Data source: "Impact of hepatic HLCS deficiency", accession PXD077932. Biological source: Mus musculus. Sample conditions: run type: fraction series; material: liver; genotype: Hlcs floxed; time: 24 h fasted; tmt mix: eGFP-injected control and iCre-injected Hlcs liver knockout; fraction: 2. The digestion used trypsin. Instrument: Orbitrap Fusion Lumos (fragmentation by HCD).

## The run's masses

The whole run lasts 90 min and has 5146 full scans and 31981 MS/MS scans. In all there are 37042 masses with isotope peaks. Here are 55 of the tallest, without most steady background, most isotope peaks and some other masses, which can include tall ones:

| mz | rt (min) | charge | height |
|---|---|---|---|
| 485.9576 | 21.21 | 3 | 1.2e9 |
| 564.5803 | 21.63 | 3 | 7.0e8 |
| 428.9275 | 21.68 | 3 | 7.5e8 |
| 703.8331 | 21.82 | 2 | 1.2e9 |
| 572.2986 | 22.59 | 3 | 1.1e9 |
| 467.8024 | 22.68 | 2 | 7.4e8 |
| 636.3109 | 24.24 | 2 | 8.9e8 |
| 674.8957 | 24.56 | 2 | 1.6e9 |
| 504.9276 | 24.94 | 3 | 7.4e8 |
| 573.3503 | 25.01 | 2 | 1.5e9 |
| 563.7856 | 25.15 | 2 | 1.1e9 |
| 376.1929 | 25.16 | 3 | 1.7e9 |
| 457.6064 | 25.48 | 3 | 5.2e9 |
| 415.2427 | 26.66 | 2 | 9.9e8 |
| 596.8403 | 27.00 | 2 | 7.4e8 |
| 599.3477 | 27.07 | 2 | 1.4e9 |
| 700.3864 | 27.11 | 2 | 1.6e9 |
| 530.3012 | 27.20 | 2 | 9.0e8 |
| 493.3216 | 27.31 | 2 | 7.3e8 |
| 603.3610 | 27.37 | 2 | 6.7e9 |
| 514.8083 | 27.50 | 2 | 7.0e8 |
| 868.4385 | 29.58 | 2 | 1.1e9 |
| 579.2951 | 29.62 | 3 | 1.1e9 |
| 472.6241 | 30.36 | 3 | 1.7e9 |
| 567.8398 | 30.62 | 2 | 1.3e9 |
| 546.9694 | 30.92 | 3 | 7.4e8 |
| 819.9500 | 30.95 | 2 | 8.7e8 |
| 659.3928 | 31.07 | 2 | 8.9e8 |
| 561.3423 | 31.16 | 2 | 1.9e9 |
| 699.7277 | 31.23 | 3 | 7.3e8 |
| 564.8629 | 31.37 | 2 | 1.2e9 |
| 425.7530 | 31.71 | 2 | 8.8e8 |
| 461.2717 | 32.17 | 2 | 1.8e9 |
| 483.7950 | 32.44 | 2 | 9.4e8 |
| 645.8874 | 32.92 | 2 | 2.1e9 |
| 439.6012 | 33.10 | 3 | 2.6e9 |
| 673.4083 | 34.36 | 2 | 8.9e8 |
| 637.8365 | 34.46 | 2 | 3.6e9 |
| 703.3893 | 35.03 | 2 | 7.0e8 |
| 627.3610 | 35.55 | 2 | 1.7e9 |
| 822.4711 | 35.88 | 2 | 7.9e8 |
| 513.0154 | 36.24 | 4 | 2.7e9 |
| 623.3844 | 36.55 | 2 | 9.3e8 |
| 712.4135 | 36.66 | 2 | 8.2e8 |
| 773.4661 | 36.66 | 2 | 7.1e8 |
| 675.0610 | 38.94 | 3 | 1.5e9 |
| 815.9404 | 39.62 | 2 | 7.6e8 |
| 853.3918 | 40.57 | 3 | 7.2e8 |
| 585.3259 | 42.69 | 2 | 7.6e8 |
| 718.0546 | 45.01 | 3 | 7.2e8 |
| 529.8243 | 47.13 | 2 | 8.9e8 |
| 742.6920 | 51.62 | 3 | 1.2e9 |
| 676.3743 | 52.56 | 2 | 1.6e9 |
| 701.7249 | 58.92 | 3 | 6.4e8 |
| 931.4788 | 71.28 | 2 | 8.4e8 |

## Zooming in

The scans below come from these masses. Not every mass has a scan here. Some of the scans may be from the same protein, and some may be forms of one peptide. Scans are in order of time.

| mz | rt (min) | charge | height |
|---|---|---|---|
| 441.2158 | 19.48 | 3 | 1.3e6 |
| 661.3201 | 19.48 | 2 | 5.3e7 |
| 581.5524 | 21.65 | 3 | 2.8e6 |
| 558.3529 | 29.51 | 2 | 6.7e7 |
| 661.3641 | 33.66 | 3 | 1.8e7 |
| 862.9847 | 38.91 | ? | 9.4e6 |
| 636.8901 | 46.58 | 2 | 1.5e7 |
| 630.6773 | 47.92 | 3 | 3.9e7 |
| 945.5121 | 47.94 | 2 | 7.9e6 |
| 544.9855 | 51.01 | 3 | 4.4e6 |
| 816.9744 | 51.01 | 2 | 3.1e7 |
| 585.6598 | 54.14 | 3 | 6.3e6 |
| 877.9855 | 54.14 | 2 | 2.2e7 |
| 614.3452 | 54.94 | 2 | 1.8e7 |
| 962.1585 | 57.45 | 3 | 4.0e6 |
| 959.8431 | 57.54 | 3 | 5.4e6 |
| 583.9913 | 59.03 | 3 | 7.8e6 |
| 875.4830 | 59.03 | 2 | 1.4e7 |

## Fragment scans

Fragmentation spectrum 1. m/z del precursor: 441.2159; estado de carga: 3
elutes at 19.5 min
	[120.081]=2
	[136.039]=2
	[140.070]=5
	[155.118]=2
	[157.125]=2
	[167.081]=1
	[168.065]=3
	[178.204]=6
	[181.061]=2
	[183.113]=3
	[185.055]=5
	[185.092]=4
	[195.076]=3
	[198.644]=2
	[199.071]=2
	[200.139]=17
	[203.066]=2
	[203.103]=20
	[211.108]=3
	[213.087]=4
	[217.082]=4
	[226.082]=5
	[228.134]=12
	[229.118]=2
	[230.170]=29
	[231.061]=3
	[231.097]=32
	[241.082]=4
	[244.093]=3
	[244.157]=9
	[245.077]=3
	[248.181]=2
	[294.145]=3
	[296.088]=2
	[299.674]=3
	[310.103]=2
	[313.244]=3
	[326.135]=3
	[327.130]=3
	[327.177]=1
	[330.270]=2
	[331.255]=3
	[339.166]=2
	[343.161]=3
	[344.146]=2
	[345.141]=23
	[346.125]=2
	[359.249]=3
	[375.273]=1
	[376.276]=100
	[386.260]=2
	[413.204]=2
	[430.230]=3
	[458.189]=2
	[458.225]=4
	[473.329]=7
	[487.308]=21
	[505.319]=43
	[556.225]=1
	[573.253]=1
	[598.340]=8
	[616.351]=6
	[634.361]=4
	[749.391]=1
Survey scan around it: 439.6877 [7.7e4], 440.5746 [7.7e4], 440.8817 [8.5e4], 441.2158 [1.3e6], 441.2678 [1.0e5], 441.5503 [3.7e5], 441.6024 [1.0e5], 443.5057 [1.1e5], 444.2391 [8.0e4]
Matched peaks: y1 = 376.276, y2 = 505.319, b2 = 231.097, cleaved tag = 230.170, b3 = 345.141, y2-H2O = 487.308, a2 = 203.103, int NL-CO = 200.139, int NL = 228.134, y2-H2O^2+ = 244.157, y3-H2O = 616.351, int EN-H2O = 226.082, b2-H2O = 213.087, y3 = 634.361, int DE-CO = 217.082, b4 = 458.225, b3-H2O = 327.130, int DE = 245.077, int DD = 231.061, int NLD = 343.161, int EN = 244.093, y1-NH3 = 359.249, a4 = 430.230, int NLDD = 458.189, int LDD = 344.146, int DD-CO = 203.066, int LD = 229.118, y4 = 749.391, b5-NH3 = 556.225, b5 = 573.253
Top hit: TENLDDEEK[TMT6plex]
Estimated confidence: confident

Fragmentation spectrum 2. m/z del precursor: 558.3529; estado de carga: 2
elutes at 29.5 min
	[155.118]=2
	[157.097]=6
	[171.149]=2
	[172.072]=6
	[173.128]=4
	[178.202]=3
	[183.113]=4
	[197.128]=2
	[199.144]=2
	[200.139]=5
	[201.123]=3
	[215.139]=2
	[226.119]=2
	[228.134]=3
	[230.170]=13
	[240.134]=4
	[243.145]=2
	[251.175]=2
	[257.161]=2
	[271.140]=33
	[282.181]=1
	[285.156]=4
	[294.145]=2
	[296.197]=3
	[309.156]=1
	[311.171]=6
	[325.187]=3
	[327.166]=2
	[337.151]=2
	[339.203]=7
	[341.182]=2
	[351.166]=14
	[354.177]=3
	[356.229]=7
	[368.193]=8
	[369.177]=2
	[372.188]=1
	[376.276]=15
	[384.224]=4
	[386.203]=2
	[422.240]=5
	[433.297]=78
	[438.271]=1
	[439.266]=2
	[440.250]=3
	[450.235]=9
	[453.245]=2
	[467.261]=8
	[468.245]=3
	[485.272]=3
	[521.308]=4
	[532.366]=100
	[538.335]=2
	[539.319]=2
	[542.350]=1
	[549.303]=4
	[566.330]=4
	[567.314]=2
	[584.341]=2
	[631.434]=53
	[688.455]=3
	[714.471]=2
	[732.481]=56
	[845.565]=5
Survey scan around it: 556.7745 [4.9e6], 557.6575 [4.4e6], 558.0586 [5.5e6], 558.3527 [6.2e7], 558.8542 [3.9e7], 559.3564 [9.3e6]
Matched peaks: y3 = 532.366, y2 = 433.297, y5 = 732.481, y4 = 631.434, b3 = 271.140, y1 = 376.276, cleaved tag = 230.170, b5-H2O = 467.261, a4 = 356.229, int GN = 172.072, b2 = 157.097, int NL-CO = 200.139, y6 = 845.565, int GNL = 285.156, int TV-CO = 173.128, b6-H2O = 566.330, b4 = 384.224, int TV-H2O = 183.113, int TV = 201.123, int NL = 228.134, b5 = 485.272, b5-NH3 = 468.245, y5-H2O = 714.471, a3 = 243.145, int GNLT = 386.203, int VV-CO = 171.149, int LT-H2O = 197.128, int LT = 215.139, int VV = 199.144, b6-NH3 = 567.314, b6 = 584.341
Top hit: VGNLTVVGK[TMT6plex]
Estimated confidence: confident

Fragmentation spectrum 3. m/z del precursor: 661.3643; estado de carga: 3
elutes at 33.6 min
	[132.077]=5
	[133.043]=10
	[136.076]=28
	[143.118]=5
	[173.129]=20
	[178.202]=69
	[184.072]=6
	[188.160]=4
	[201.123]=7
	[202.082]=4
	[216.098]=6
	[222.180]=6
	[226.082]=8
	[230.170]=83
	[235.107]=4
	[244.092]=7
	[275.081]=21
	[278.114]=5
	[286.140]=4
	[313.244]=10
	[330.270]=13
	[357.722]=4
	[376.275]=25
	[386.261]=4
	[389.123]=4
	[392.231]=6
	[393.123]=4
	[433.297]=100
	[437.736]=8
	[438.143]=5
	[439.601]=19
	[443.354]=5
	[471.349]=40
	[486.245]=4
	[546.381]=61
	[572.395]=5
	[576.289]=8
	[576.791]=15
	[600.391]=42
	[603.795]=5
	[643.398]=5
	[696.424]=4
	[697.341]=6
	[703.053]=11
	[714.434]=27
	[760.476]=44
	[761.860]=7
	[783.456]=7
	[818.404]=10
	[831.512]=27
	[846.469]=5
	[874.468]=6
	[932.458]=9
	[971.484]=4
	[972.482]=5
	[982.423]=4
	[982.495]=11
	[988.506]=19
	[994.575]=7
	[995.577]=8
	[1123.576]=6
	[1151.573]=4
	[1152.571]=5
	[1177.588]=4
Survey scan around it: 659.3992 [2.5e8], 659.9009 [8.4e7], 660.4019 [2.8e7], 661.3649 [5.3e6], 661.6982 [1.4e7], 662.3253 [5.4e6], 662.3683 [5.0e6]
Matched peaks: y2 = 433.297, cleaved tag = 230.170, y3 = 546.381, y5 = 760.476, b3 = 600.391, b2 = 471.349, imm. Y = 136.076, y6 = 831.512, b4 = 714.434, y1 = 376.275, int NC[Carbamidomethyl] = 275.081, b6 = 988.506, a1 = 330.270, imm. C(cam) = 133.043, int EN-H2O = 226.082, b7^2+ = 576.289, b5^2+ = 437.736, int EN = 244.092, y7 = 994.575, a7 = 1123.576, b5 = 874.468, int EN-CO = 216.098, int NY = 278.114, a2 = 443.354, y4-H2O = 643.398, int C[Carbamidomethyl]NY = 438.143, b7 isotope = 1152.571, a5 = 846.469, a3 = 572.395, b6-NH3 isotope = 972.482, int NC[Carbamidomethyl]N = 389.123, b6-NH3 = 971.484, b7 = 1151.573, b4^2+ = 357.722, b4-H2O = 696.424, int AVD = 286.140, b6-NH3^2+ = 486.245, int YA = 235.107
Top hit: K[TMT6plex]LENC[Carbamidomethyl]NYAVDLGK[TMT6plex]
Estimated confidence: fairly confident

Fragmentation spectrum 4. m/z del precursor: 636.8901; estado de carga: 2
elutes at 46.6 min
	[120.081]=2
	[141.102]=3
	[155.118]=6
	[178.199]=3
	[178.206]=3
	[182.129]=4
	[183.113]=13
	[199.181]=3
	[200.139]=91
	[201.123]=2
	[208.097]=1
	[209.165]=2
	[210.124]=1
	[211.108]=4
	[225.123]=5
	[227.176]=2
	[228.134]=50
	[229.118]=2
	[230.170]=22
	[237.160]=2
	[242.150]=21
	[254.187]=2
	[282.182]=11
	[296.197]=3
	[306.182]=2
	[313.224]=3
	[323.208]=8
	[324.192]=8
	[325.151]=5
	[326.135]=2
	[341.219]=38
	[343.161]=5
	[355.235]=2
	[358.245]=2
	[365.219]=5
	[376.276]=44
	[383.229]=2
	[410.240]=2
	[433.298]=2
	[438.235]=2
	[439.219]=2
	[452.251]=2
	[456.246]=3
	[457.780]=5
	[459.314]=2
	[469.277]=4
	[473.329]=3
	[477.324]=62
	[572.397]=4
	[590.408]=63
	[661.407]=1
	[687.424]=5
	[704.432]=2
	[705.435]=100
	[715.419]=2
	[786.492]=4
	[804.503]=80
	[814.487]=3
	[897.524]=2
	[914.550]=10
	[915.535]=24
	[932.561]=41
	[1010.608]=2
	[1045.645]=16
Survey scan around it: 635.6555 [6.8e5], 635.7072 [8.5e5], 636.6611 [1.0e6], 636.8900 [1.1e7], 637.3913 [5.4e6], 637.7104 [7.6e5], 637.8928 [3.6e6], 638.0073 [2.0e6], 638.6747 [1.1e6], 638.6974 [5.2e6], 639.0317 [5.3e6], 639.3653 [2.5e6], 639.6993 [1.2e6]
Matched peaks: y4 = 705.435, a2 = 200.139, y5 = 804.503, y3 = 590.408, y2 = 477.324, b2 = 228.134, y1 = 376.276, y6 = 932.561, b3 = 341.219, y6-NH3 = 915.535, cleaved tag = 230.170, int LQ = 242.150, y7 = 1045.645, y6-H2O = 914.550, b3-H2O = 323.208, b3-NH3 = 324.192, y6-H2O^2+ = 457.780, y4-H2O = 687.424, int QVD = 343.161, b2-NH3 = 211.108, y5-H2O = 786.492, y3-H2O = 572.397, b4 = 469.277, a3 = 313.224, int LQVD = 456.246, int LL-CO = 199.181, int DL-CO = 201.123, int LL = 227.176, int LLQ = 355.235, y2-H2O = 459.314, int DL = 229.118, b4-NH3 = 452.251, b2-H2O = 210.124
Top hit: NLLQVDLTK[TMT6plex]
Estimated confidence: confident

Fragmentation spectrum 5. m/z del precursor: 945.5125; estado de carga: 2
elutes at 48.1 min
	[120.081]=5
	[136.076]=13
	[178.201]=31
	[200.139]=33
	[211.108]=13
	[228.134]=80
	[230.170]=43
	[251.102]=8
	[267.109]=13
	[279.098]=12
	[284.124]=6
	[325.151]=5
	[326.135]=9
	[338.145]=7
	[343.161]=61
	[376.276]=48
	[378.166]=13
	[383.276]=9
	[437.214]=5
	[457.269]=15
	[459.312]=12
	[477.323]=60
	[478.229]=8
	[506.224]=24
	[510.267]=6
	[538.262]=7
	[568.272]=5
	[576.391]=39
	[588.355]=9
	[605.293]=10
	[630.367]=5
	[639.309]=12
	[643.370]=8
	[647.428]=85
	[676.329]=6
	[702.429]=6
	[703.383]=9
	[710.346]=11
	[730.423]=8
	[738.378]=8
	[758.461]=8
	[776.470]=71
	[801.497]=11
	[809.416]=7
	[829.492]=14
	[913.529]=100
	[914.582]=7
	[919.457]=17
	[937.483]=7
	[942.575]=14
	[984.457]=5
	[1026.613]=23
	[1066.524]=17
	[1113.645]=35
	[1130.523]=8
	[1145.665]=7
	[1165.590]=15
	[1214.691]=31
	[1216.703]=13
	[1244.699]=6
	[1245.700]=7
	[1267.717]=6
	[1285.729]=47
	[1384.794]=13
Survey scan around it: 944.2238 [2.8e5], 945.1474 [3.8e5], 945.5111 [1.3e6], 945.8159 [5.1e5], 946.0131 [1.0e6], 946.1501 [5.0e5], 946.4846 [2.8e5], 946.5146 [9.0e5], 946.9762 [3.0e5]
Matched peaks: y6 = 913.529, y4 = 647.428, b2 = 228.134, y5 = 776.470, b3 = 343.161, y2 = 477.323, y1 = 376.276, y10 = 1285.729, cleaved tag = 230.170, y3 = 576.391, y8 = 1113.645, a2 = 200.139, y9 = 1214.691, b4 = 506.224, y7 = 1026.613, b2-NH3 = 211.108, int DYV = 378.166, y11 = 1384.794, imm. Y = 136.076, int HE = 267.109, int DY = 279.098, y2-H2O = 459.312, b5 = 605.293, b3-NH3 = 326.135, int DY-CO = 251.102, y5-H2O = 758.461, a4 = 478.229, y10^2+ = 643.370, int HEA = 338.145, b6 = 676.329, y10-H2O = 1267.717, int HEAV = 437.214, b3-H2O = 325.151
Top hit: NLDYVATSIHEAVTK[TMT6plex]
Estimated confidence: confident

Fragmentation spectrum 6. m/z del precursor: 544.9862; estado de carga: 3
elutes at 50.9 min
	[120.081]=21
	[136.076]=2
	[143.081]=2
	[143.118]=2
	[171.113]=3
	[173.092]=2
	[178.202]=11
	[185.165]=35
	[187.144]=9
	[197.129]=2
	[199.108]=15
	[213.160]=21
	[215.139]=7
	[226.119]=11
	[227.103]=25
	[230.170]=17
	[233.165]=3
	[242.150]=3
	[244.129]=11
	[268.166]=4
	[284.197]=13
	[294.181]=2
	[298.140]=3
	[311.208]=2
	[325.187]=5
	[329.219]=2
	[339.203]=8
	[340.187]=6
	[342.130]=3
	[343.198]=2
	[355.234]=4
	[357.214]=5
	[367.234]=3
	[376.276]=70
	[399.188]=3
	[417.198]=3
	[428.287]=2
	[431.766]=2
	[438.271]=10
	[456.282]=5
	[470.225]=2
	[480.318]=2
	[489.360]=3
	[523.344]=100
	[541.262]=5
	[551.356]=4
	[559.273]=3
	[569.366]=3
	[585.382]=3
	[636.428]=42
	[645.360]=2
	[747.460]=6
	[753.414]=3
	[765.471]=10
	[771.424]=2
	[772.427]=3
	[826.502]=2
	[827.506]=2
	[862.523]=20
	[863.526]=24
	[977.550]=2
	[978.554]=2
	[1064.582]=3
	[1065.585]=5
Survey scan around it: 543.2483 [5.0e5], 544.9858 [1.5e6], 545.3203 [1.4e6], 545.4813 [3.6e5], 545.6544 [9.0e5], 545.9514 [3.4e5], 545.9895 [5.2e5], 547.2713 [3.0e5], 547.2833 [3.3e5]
Matched peaks: y2 = 523.344, y1 = 376.276, y3 = 636.428, a2 = 185.165, int PE = 227.103, b2 = 213.160, imm. F = 120.081, y5 = 862.523, cleaved tag = 230.170, int PE-CO = 199.108, b3 = 284.197, int AAT = 244.129, int AAT-H2O = 226.119, y4 = 765.471, b5-H2O = 438.271, int TL-CO = 187.144, int TL = 215.139, y4-H2O = 747.460, int PEL = 340.187, int AATL = 357.214, b5 = 456.282, b6-H2O = 551.356, b4 = 355.234, b6 = 569.366, int DPE = 342.130, int TLSD = 417.198, b8-H2O = 753.414, int VA = 171.113, int VAA = 242.150, y7 = 1064.582, int AT = 173.092, b8 = 771.424, y5^2+ = 431.766, y6 isotope = 978.554, int AA = 143.081, int TL-H2O = 197.129, int VAAT = 343.198, int VA-CO = 143.118, a5 = 428.287, y6 = 977.550
Top hit: IVAATLSDPELFK[TMT6plex]
Estimated confidence: confident

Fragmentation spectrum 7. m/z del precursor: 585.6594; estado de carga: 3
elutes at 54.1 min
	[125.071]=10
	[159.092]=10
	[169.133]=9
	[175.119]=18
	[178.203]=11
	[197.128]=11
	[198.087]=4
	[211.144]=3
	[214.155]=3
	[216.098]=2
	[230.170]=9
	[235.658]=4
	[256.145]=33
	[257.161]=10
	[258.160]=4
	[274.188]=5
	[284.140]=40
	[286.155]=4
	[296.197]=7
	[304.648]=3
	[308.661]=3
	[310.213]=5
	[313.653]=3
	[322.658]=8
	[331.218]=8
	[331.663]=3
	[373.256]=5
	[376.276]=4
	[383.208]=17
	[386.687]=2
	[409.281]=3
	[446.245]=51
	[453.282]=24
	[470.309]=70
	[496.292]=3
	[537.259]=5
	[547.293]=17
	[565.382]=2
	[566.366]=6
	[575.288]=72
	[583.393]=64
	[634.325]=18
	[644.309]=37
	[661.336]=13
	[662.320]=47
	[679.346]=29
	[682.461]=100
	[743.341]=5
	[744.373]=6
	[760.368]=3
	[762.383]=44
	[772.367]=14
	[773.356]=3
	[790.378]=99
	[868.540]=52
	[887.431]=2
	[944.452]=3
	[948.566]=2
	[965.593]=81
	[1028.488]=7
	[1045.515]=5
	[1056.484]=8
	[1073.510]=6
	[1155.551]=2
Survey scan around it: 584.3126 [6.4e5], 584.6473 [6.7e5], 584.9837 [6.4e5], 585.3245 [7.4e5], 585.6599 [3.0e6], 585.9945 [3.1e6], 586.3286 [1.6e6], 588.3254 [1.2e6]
Matched peaks: y6 = 682.461, b5 = 790.378, y8 = 965.593, b3 = 575.288, y4 = 470.309, y5 = 583.393, y7 = 868.540, b2 = 446.245, b4 = 662.320, a5 = 762.383, int PW = 284.140, b4-H2O = 644.309, int PW-CO = 256.145, y4-NH3 = 453.282, a4 = 634.325, y1 = 175.119, int PWV = 383.208, a3 = 547.293, b5-H2O = 772.367, int PV = 197.128, imm. W = 159.092, y2-NH3 = 257.161, int PV-CO = 169.133, cleaved tag = 230.170, b7-NH3 = 1056.484, b1 = 331.218, int PVV = 296.197, y5-NH3 = 566.366, b7 = 1073.510, y2 = 274.188, int VLP = 310.213, y3 = 373.256, a7 = 1045.515, int WV-CO = 258.160, y4^2+ = 235.658, int SQ-H2O = 198.087, int WV = 286.155, int LP = 211.144, b5-NH3 = 773.356, int PWVL = 496.292, int VLPV = 409.281, int SQ = 216.098, b8-NH3 = 1155.551, b6 = 887.431, y8-NH3 = 948.566
Top hit: [TMT6plex]-TDESQPWVLPVVR
Estimated confidence: confident

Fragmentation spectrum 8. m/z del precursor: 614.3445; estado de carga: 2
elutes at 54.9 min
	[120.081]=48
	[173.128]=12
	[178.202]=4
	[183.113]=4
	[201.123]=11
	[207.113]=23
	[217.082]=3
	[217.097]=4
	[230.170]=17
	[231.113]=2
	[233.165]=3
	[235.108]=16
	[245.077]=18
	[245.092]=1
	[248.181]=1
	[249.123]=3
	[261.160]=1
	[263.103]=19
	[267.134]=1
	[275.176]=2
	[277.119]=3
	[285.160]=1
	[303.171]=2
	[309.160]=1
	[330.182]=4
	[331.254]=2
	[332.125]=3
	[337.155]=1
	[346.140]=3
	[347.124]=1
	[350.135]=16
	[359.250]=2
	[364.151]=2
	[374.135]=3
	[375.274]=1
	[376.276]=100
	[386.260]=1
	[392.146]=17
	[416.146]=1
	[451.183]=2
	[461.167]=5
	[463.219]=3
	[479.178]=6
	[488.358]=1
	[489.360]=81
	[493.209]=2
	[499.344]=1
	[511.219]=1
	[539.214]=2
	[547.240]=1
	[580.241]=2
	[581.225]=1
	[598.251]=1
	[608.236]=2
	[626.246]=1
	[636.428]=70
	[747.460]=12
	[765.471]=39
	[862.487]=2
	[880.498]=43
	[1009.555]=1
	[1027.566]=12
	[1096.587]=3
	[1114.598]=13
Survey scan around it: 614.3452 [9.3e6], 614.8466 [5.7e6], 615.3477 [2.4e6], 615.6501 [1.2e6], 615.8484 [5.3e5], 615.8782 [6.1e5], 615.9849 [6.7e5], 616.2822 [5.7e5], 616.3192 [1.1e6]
Matched peaks: y1 = 376.276, y2 = 489.360, y3 = 636.428, imm. F = 120.081, y5 = 880.498, y4 = 765.471, int SF-CO = 207.113, int FD = 263.103, int DE = 245.077, int FDE = 392.146, cleaved tag = 230.170, int SFD = 350.135, int SF = 235.108, y7 = 1114.598, a2 = 173.128, y6 = 1027.566, y4-H2O = 747.460, b2 = 201.123, int SFDE = 479.178, int SF-H2O = 217.097, b2-H2O = 183.113, b3-H2O = 330.182, int FDE-H2O = 374.135, int EF = 277.119, int DE-CO = 217.082, int SFD-H2O = 332.125, int EF-CO = 249.123, b4 = 463.219, int FI-CO = 233.165, y7-H2O = 1096.587, y5-H2O = 862.487, y1-NH3 = 359.250, int FDEF = 539.214, int FI = 261.160, y6-H2O = 1009.555
Top hit: ISFDEFIK[TMT6plex]
Estimated confidence: confident

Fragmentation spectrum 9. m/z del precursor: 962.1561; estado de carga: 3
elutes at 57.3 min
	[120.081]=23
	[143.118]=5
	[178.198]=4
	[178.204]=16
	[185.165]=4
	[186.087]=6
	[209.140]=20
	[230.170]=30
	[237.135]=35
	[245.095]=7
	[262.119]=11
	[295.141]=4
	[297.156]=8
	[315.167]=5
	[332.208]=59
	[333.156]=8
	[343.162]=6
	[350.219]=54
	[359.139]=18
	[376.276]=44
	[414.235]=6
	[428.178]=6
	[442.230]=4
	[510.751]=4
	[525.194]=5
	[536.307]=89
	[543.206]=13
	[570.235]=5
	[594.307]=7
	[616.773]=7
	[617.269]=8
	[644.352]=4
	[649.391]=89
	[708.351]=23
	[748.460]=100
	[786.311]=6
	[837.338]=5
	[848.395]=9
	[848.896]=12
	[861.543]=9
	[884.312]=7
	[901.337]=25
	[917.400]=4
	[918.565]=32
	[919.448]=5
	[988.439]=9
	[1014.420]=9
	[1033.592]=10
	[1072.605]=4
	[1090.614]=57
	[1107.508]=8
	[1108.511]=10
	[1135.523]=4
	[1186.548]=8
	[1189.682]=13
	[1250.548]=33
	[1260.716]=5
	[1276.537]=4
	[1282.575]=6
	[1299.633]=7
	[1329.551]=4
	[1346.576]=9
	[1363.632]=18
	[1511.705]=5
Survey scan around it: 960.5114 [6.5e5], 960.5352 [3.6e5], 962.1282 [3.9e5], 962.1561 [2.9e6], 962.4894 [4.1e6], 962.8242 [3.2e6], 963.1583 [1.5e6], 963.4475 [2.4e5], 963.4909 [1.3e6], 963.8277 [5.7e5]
Matched peaks: y4 = 748.460, y2 = 536.307, y3 = 649.391, b3-H2O = 332.208, y8 = 1090.614, b3 = 350.219, y1 = 376.276, b2 = 237.135, b11 = 1250.548, y6 = 918.565, cleaved tag = 230.170, b6 = 708.351, imm. F = 120.081, a2 = 209.140, int PM[Oxidation]N = 359.139, b12 = 1363.632, y9 = 1189.682, int PNTDD = 543.206, b15^2+ isotope = 848.896, int FN = 262.119, y7 = 1033.592, y5 = 861.543, b15^2+ = 848.395, int FNA = 333.156, b11-NH3^2+ = 617.269, b11-CH4SO = 1186.548, int PM[Oxidation] = 245.095, b5 = 594.307, b11-H2O^2+ = 616.773, b12-CH4SO = 1299.633, int NA = 186.087, int AVGD = 343.162, int PNTD = 428.178, b8 = 919.448, y10 = 1260.716, int PM[Oxidation]NPN = 570.235, b10 = 1135.523, y8-H2O = 1072.605, b6-CH4SO = 644.352, b9^2+ = 510.751
Top hit: HVIPM[Oxidation]NPNTDDLFNAVGDGIVLC[Carbamidomethyl]K[TMT6plex]
Estimated confidence: fairly confident

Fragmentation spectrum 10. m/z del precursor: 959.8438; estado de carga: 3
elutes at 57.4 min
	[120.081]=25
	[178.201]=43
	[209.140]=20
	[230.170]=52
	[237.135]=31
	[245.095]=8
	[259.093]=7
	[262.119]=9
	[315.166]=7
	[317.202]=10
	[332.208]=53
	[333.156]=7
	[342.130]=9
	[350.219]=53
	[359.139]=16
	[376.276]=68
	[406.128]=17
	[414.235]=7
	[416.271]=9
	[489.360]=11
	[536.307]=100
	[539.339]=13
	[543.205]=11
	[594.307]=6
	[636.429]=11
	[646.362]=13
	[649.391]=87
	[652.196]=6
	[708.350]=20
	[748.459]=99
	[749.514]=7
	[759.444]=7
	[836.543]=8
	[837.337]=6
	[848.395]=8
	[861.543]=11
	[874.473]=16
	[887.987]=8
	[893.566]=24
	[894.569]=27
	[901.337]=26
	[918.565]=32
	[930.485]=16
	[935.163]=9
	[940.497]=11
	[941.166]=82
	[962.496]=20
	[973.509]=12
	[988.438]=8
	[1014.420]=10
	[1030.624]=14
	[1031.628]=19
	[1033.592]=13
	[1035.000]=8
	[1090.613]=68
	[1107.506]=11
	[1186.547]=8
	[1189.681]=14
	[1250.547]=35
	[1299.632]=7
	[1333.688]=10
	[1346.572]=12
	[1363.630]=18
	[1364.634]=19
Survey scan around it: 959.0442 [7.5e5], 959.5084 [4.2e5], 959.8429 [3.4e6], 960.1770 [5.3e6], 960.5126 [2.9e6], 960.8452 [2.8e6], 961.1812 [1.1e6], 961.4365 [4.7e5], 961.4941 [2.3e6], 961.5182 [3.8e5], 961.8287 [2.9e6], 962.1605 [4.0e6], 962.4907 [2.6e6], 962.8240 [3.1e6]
Compared with scan 9, this peptide measures about 6.94 Da lighter. The peaks in common include scan 9's y2, y3, y4, y5, y6, y7, y8 and y9.
Matched peaks: y2 = 536.307, y4 = 748.459, y3 = 649.391, y8 = 1090.613, y1 = 376.276, cleaved tag = 230.170, y6 = 918.565, imm. F = 120.081, int PM[Oxidation]N = 359.139, y9 = 1189.681, y7 = 1033.592, int PNTDD = 543.205, y5 = 861.543, int FNA = 333.156
Top hit: [TMT6plex]-IPM[Oxidation]NPNTDDLFNAVGDGIVLC[Carbamidomethyl]K[TMT6plex]
Estimated confidence: fairly confident

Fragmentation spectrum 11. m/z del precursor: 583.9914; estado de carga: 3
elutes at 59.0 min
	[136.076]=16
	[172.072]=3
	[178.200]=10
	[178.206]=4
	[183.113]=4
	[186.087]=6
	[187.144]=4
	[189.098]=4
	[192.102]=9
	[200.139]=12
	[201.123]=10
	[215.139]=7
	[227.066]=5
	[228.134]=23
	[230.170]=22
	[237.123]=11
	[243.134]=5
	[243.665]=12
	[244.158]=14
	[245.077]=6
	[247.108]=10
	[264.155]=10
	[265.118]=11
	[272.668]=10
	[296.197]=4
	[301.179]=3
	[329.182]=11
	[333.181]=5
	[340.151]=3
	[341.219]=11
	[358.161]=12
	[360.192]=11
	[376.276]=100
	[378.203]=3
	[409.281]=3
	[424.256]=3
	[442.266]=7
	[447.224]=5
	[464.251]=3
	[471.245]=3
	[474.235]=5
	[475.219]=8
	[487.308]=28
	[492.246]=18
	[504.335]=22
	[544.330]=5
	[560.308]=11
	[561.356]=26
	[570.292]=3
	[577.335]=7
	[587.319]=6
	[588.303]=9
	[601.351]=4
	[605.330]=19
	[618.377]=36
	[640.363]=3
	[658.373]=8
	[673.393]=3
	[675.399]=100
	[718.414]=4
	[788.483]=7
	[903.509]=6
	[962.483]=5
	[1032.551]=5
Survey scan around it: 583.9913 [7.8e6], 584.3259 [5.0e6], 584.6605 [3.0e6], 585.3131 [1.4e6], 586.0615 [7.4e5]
Matched peaks: y1 = 376.276, y5 = 675.399, y4 = 618.377, y2-NH3 = 487.308, y3 = 561.356, int LN = 228.134, cleaved tag = 230.170, y2 = 504.335, b5 = 605.330, b4 = 492.246, imm. Y = 136.076, y2-NH3^2+ = 244.158, int LN-CO = 200.139, int LED = 358.161, b3-H2O = 360.192, int LNI = 341.219, b2 = 265.118, a2 = 237.123, int TLN = 329.182, b2-H2O = 247.108, y3-NH3^2+ = 272.668, b5-NH3 = 588.303, y5-NH3 = 658.373, b4-NH3 = 475.219, a5 = 577.335, int TLNI = 442.266, y6 = 788.483, int TL = 215.139, int GQ = 186.087, int ED = 245.077, y7 = 903.509, b5-H2O = 587.319, int LE = 243.134, int ED-H2O = 227.066, y3-NH3 = 544.330, b8 = 962.483, b4-H2O = 474.235, y8 = 1032.551, b6 = 718.414, int TL-CO = 187.144, y4-NH3 = 601.351, b3 = 378.203, int LED-H2O = 340.151, y4-NH3^2+ = 301.179, a4 = 464.251, int ILED = 471.245, int GGG = 172.072
Top hit: YTLNILEDIGGGQK[TMT6plex]
Estimated confidence: confident

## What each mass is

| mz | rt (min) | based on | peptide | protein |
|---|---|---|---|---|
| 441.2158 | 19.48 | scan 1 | TENLDDEEK[TMT6plex] | Lcp1 |
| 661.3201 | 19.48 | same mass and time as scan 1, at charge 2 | TENLDDEEK[TMT6plex] | Lcp1 |
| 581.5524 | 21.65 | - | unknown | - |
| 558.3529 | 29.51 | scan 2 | VGNLTVVGK[TMT6plex] | Got1 |
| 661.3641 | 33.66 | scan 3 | K[TMT6plex]LENC[Carbamidomethyl]NYAVDLGK[TMT6plex] | Lcp1 |
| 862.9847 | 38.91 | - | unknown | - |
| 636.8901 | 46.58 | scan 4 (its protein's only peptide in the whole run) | NLLQVDLTK[TMT6plex] | Prkacb (or a close relative) (rests on one peptide) |
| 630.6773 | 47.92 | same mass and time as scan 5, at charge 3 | NLDYVATSIHEAVTK[TMT6plex] | Got1 |
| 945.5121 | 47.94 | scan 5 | NLDYVATSIHEAVTK[TMT6plex] | Got1 |
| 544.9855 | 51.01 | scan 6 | IVAATLSDPELFK[TMT6plex] | Got1 |
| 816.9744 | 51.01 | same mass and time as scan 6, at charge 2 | IVAATLSDPELFK[TMT6plex] | Got1 |
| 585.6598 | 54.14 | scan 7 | [TMT6plex]-TDESQPWVLPVVR | Got1 |
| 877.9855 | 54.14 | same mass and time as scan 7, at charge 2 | [TMT6plex]-TDESQPWVLPVVR | Got1 |
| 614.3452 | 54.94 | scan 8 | ISFDEFIK[TMT6plex] | Lcp1 |
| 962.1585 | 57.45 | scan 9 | HVIPM[Oxidation]NPNTDDLFNAVGDGIVLC[Carbamidomethyl]K[TMT6plex] | Lcp1 |
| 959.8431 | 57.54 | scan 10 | [TMT6plex]-IPM[Oxidation]NPNTDDLFNAVGDGIVLC[Carbamidomethyl]K[TMT6plex] | Lcp1 |
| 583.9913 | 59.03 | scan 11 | YTLNILEDIGGGQK[TMT6plex] | Lcp1 |
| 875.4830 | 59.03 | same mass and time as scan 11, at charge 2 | YTLNILEDIGGGQK[TMT6plex] | Lcp1 |

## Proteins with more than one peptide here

- Scans 1, 3, 8, 9, 10 and 11: 6 peptides of Plastin-2 (Lcp1, Q61233). These scans cover residues 69-76, 142-165, 456-468, 502-515 and 571-579 of its 627 residues.
- Scans 2, 5, 6 and 7: 4 peptides of Aspartate aminotransferase, cytoplasmic (Got1, P05201). These scans cover residues 43-55, 268-276, 306-318 and 397-411 of its 413 residues.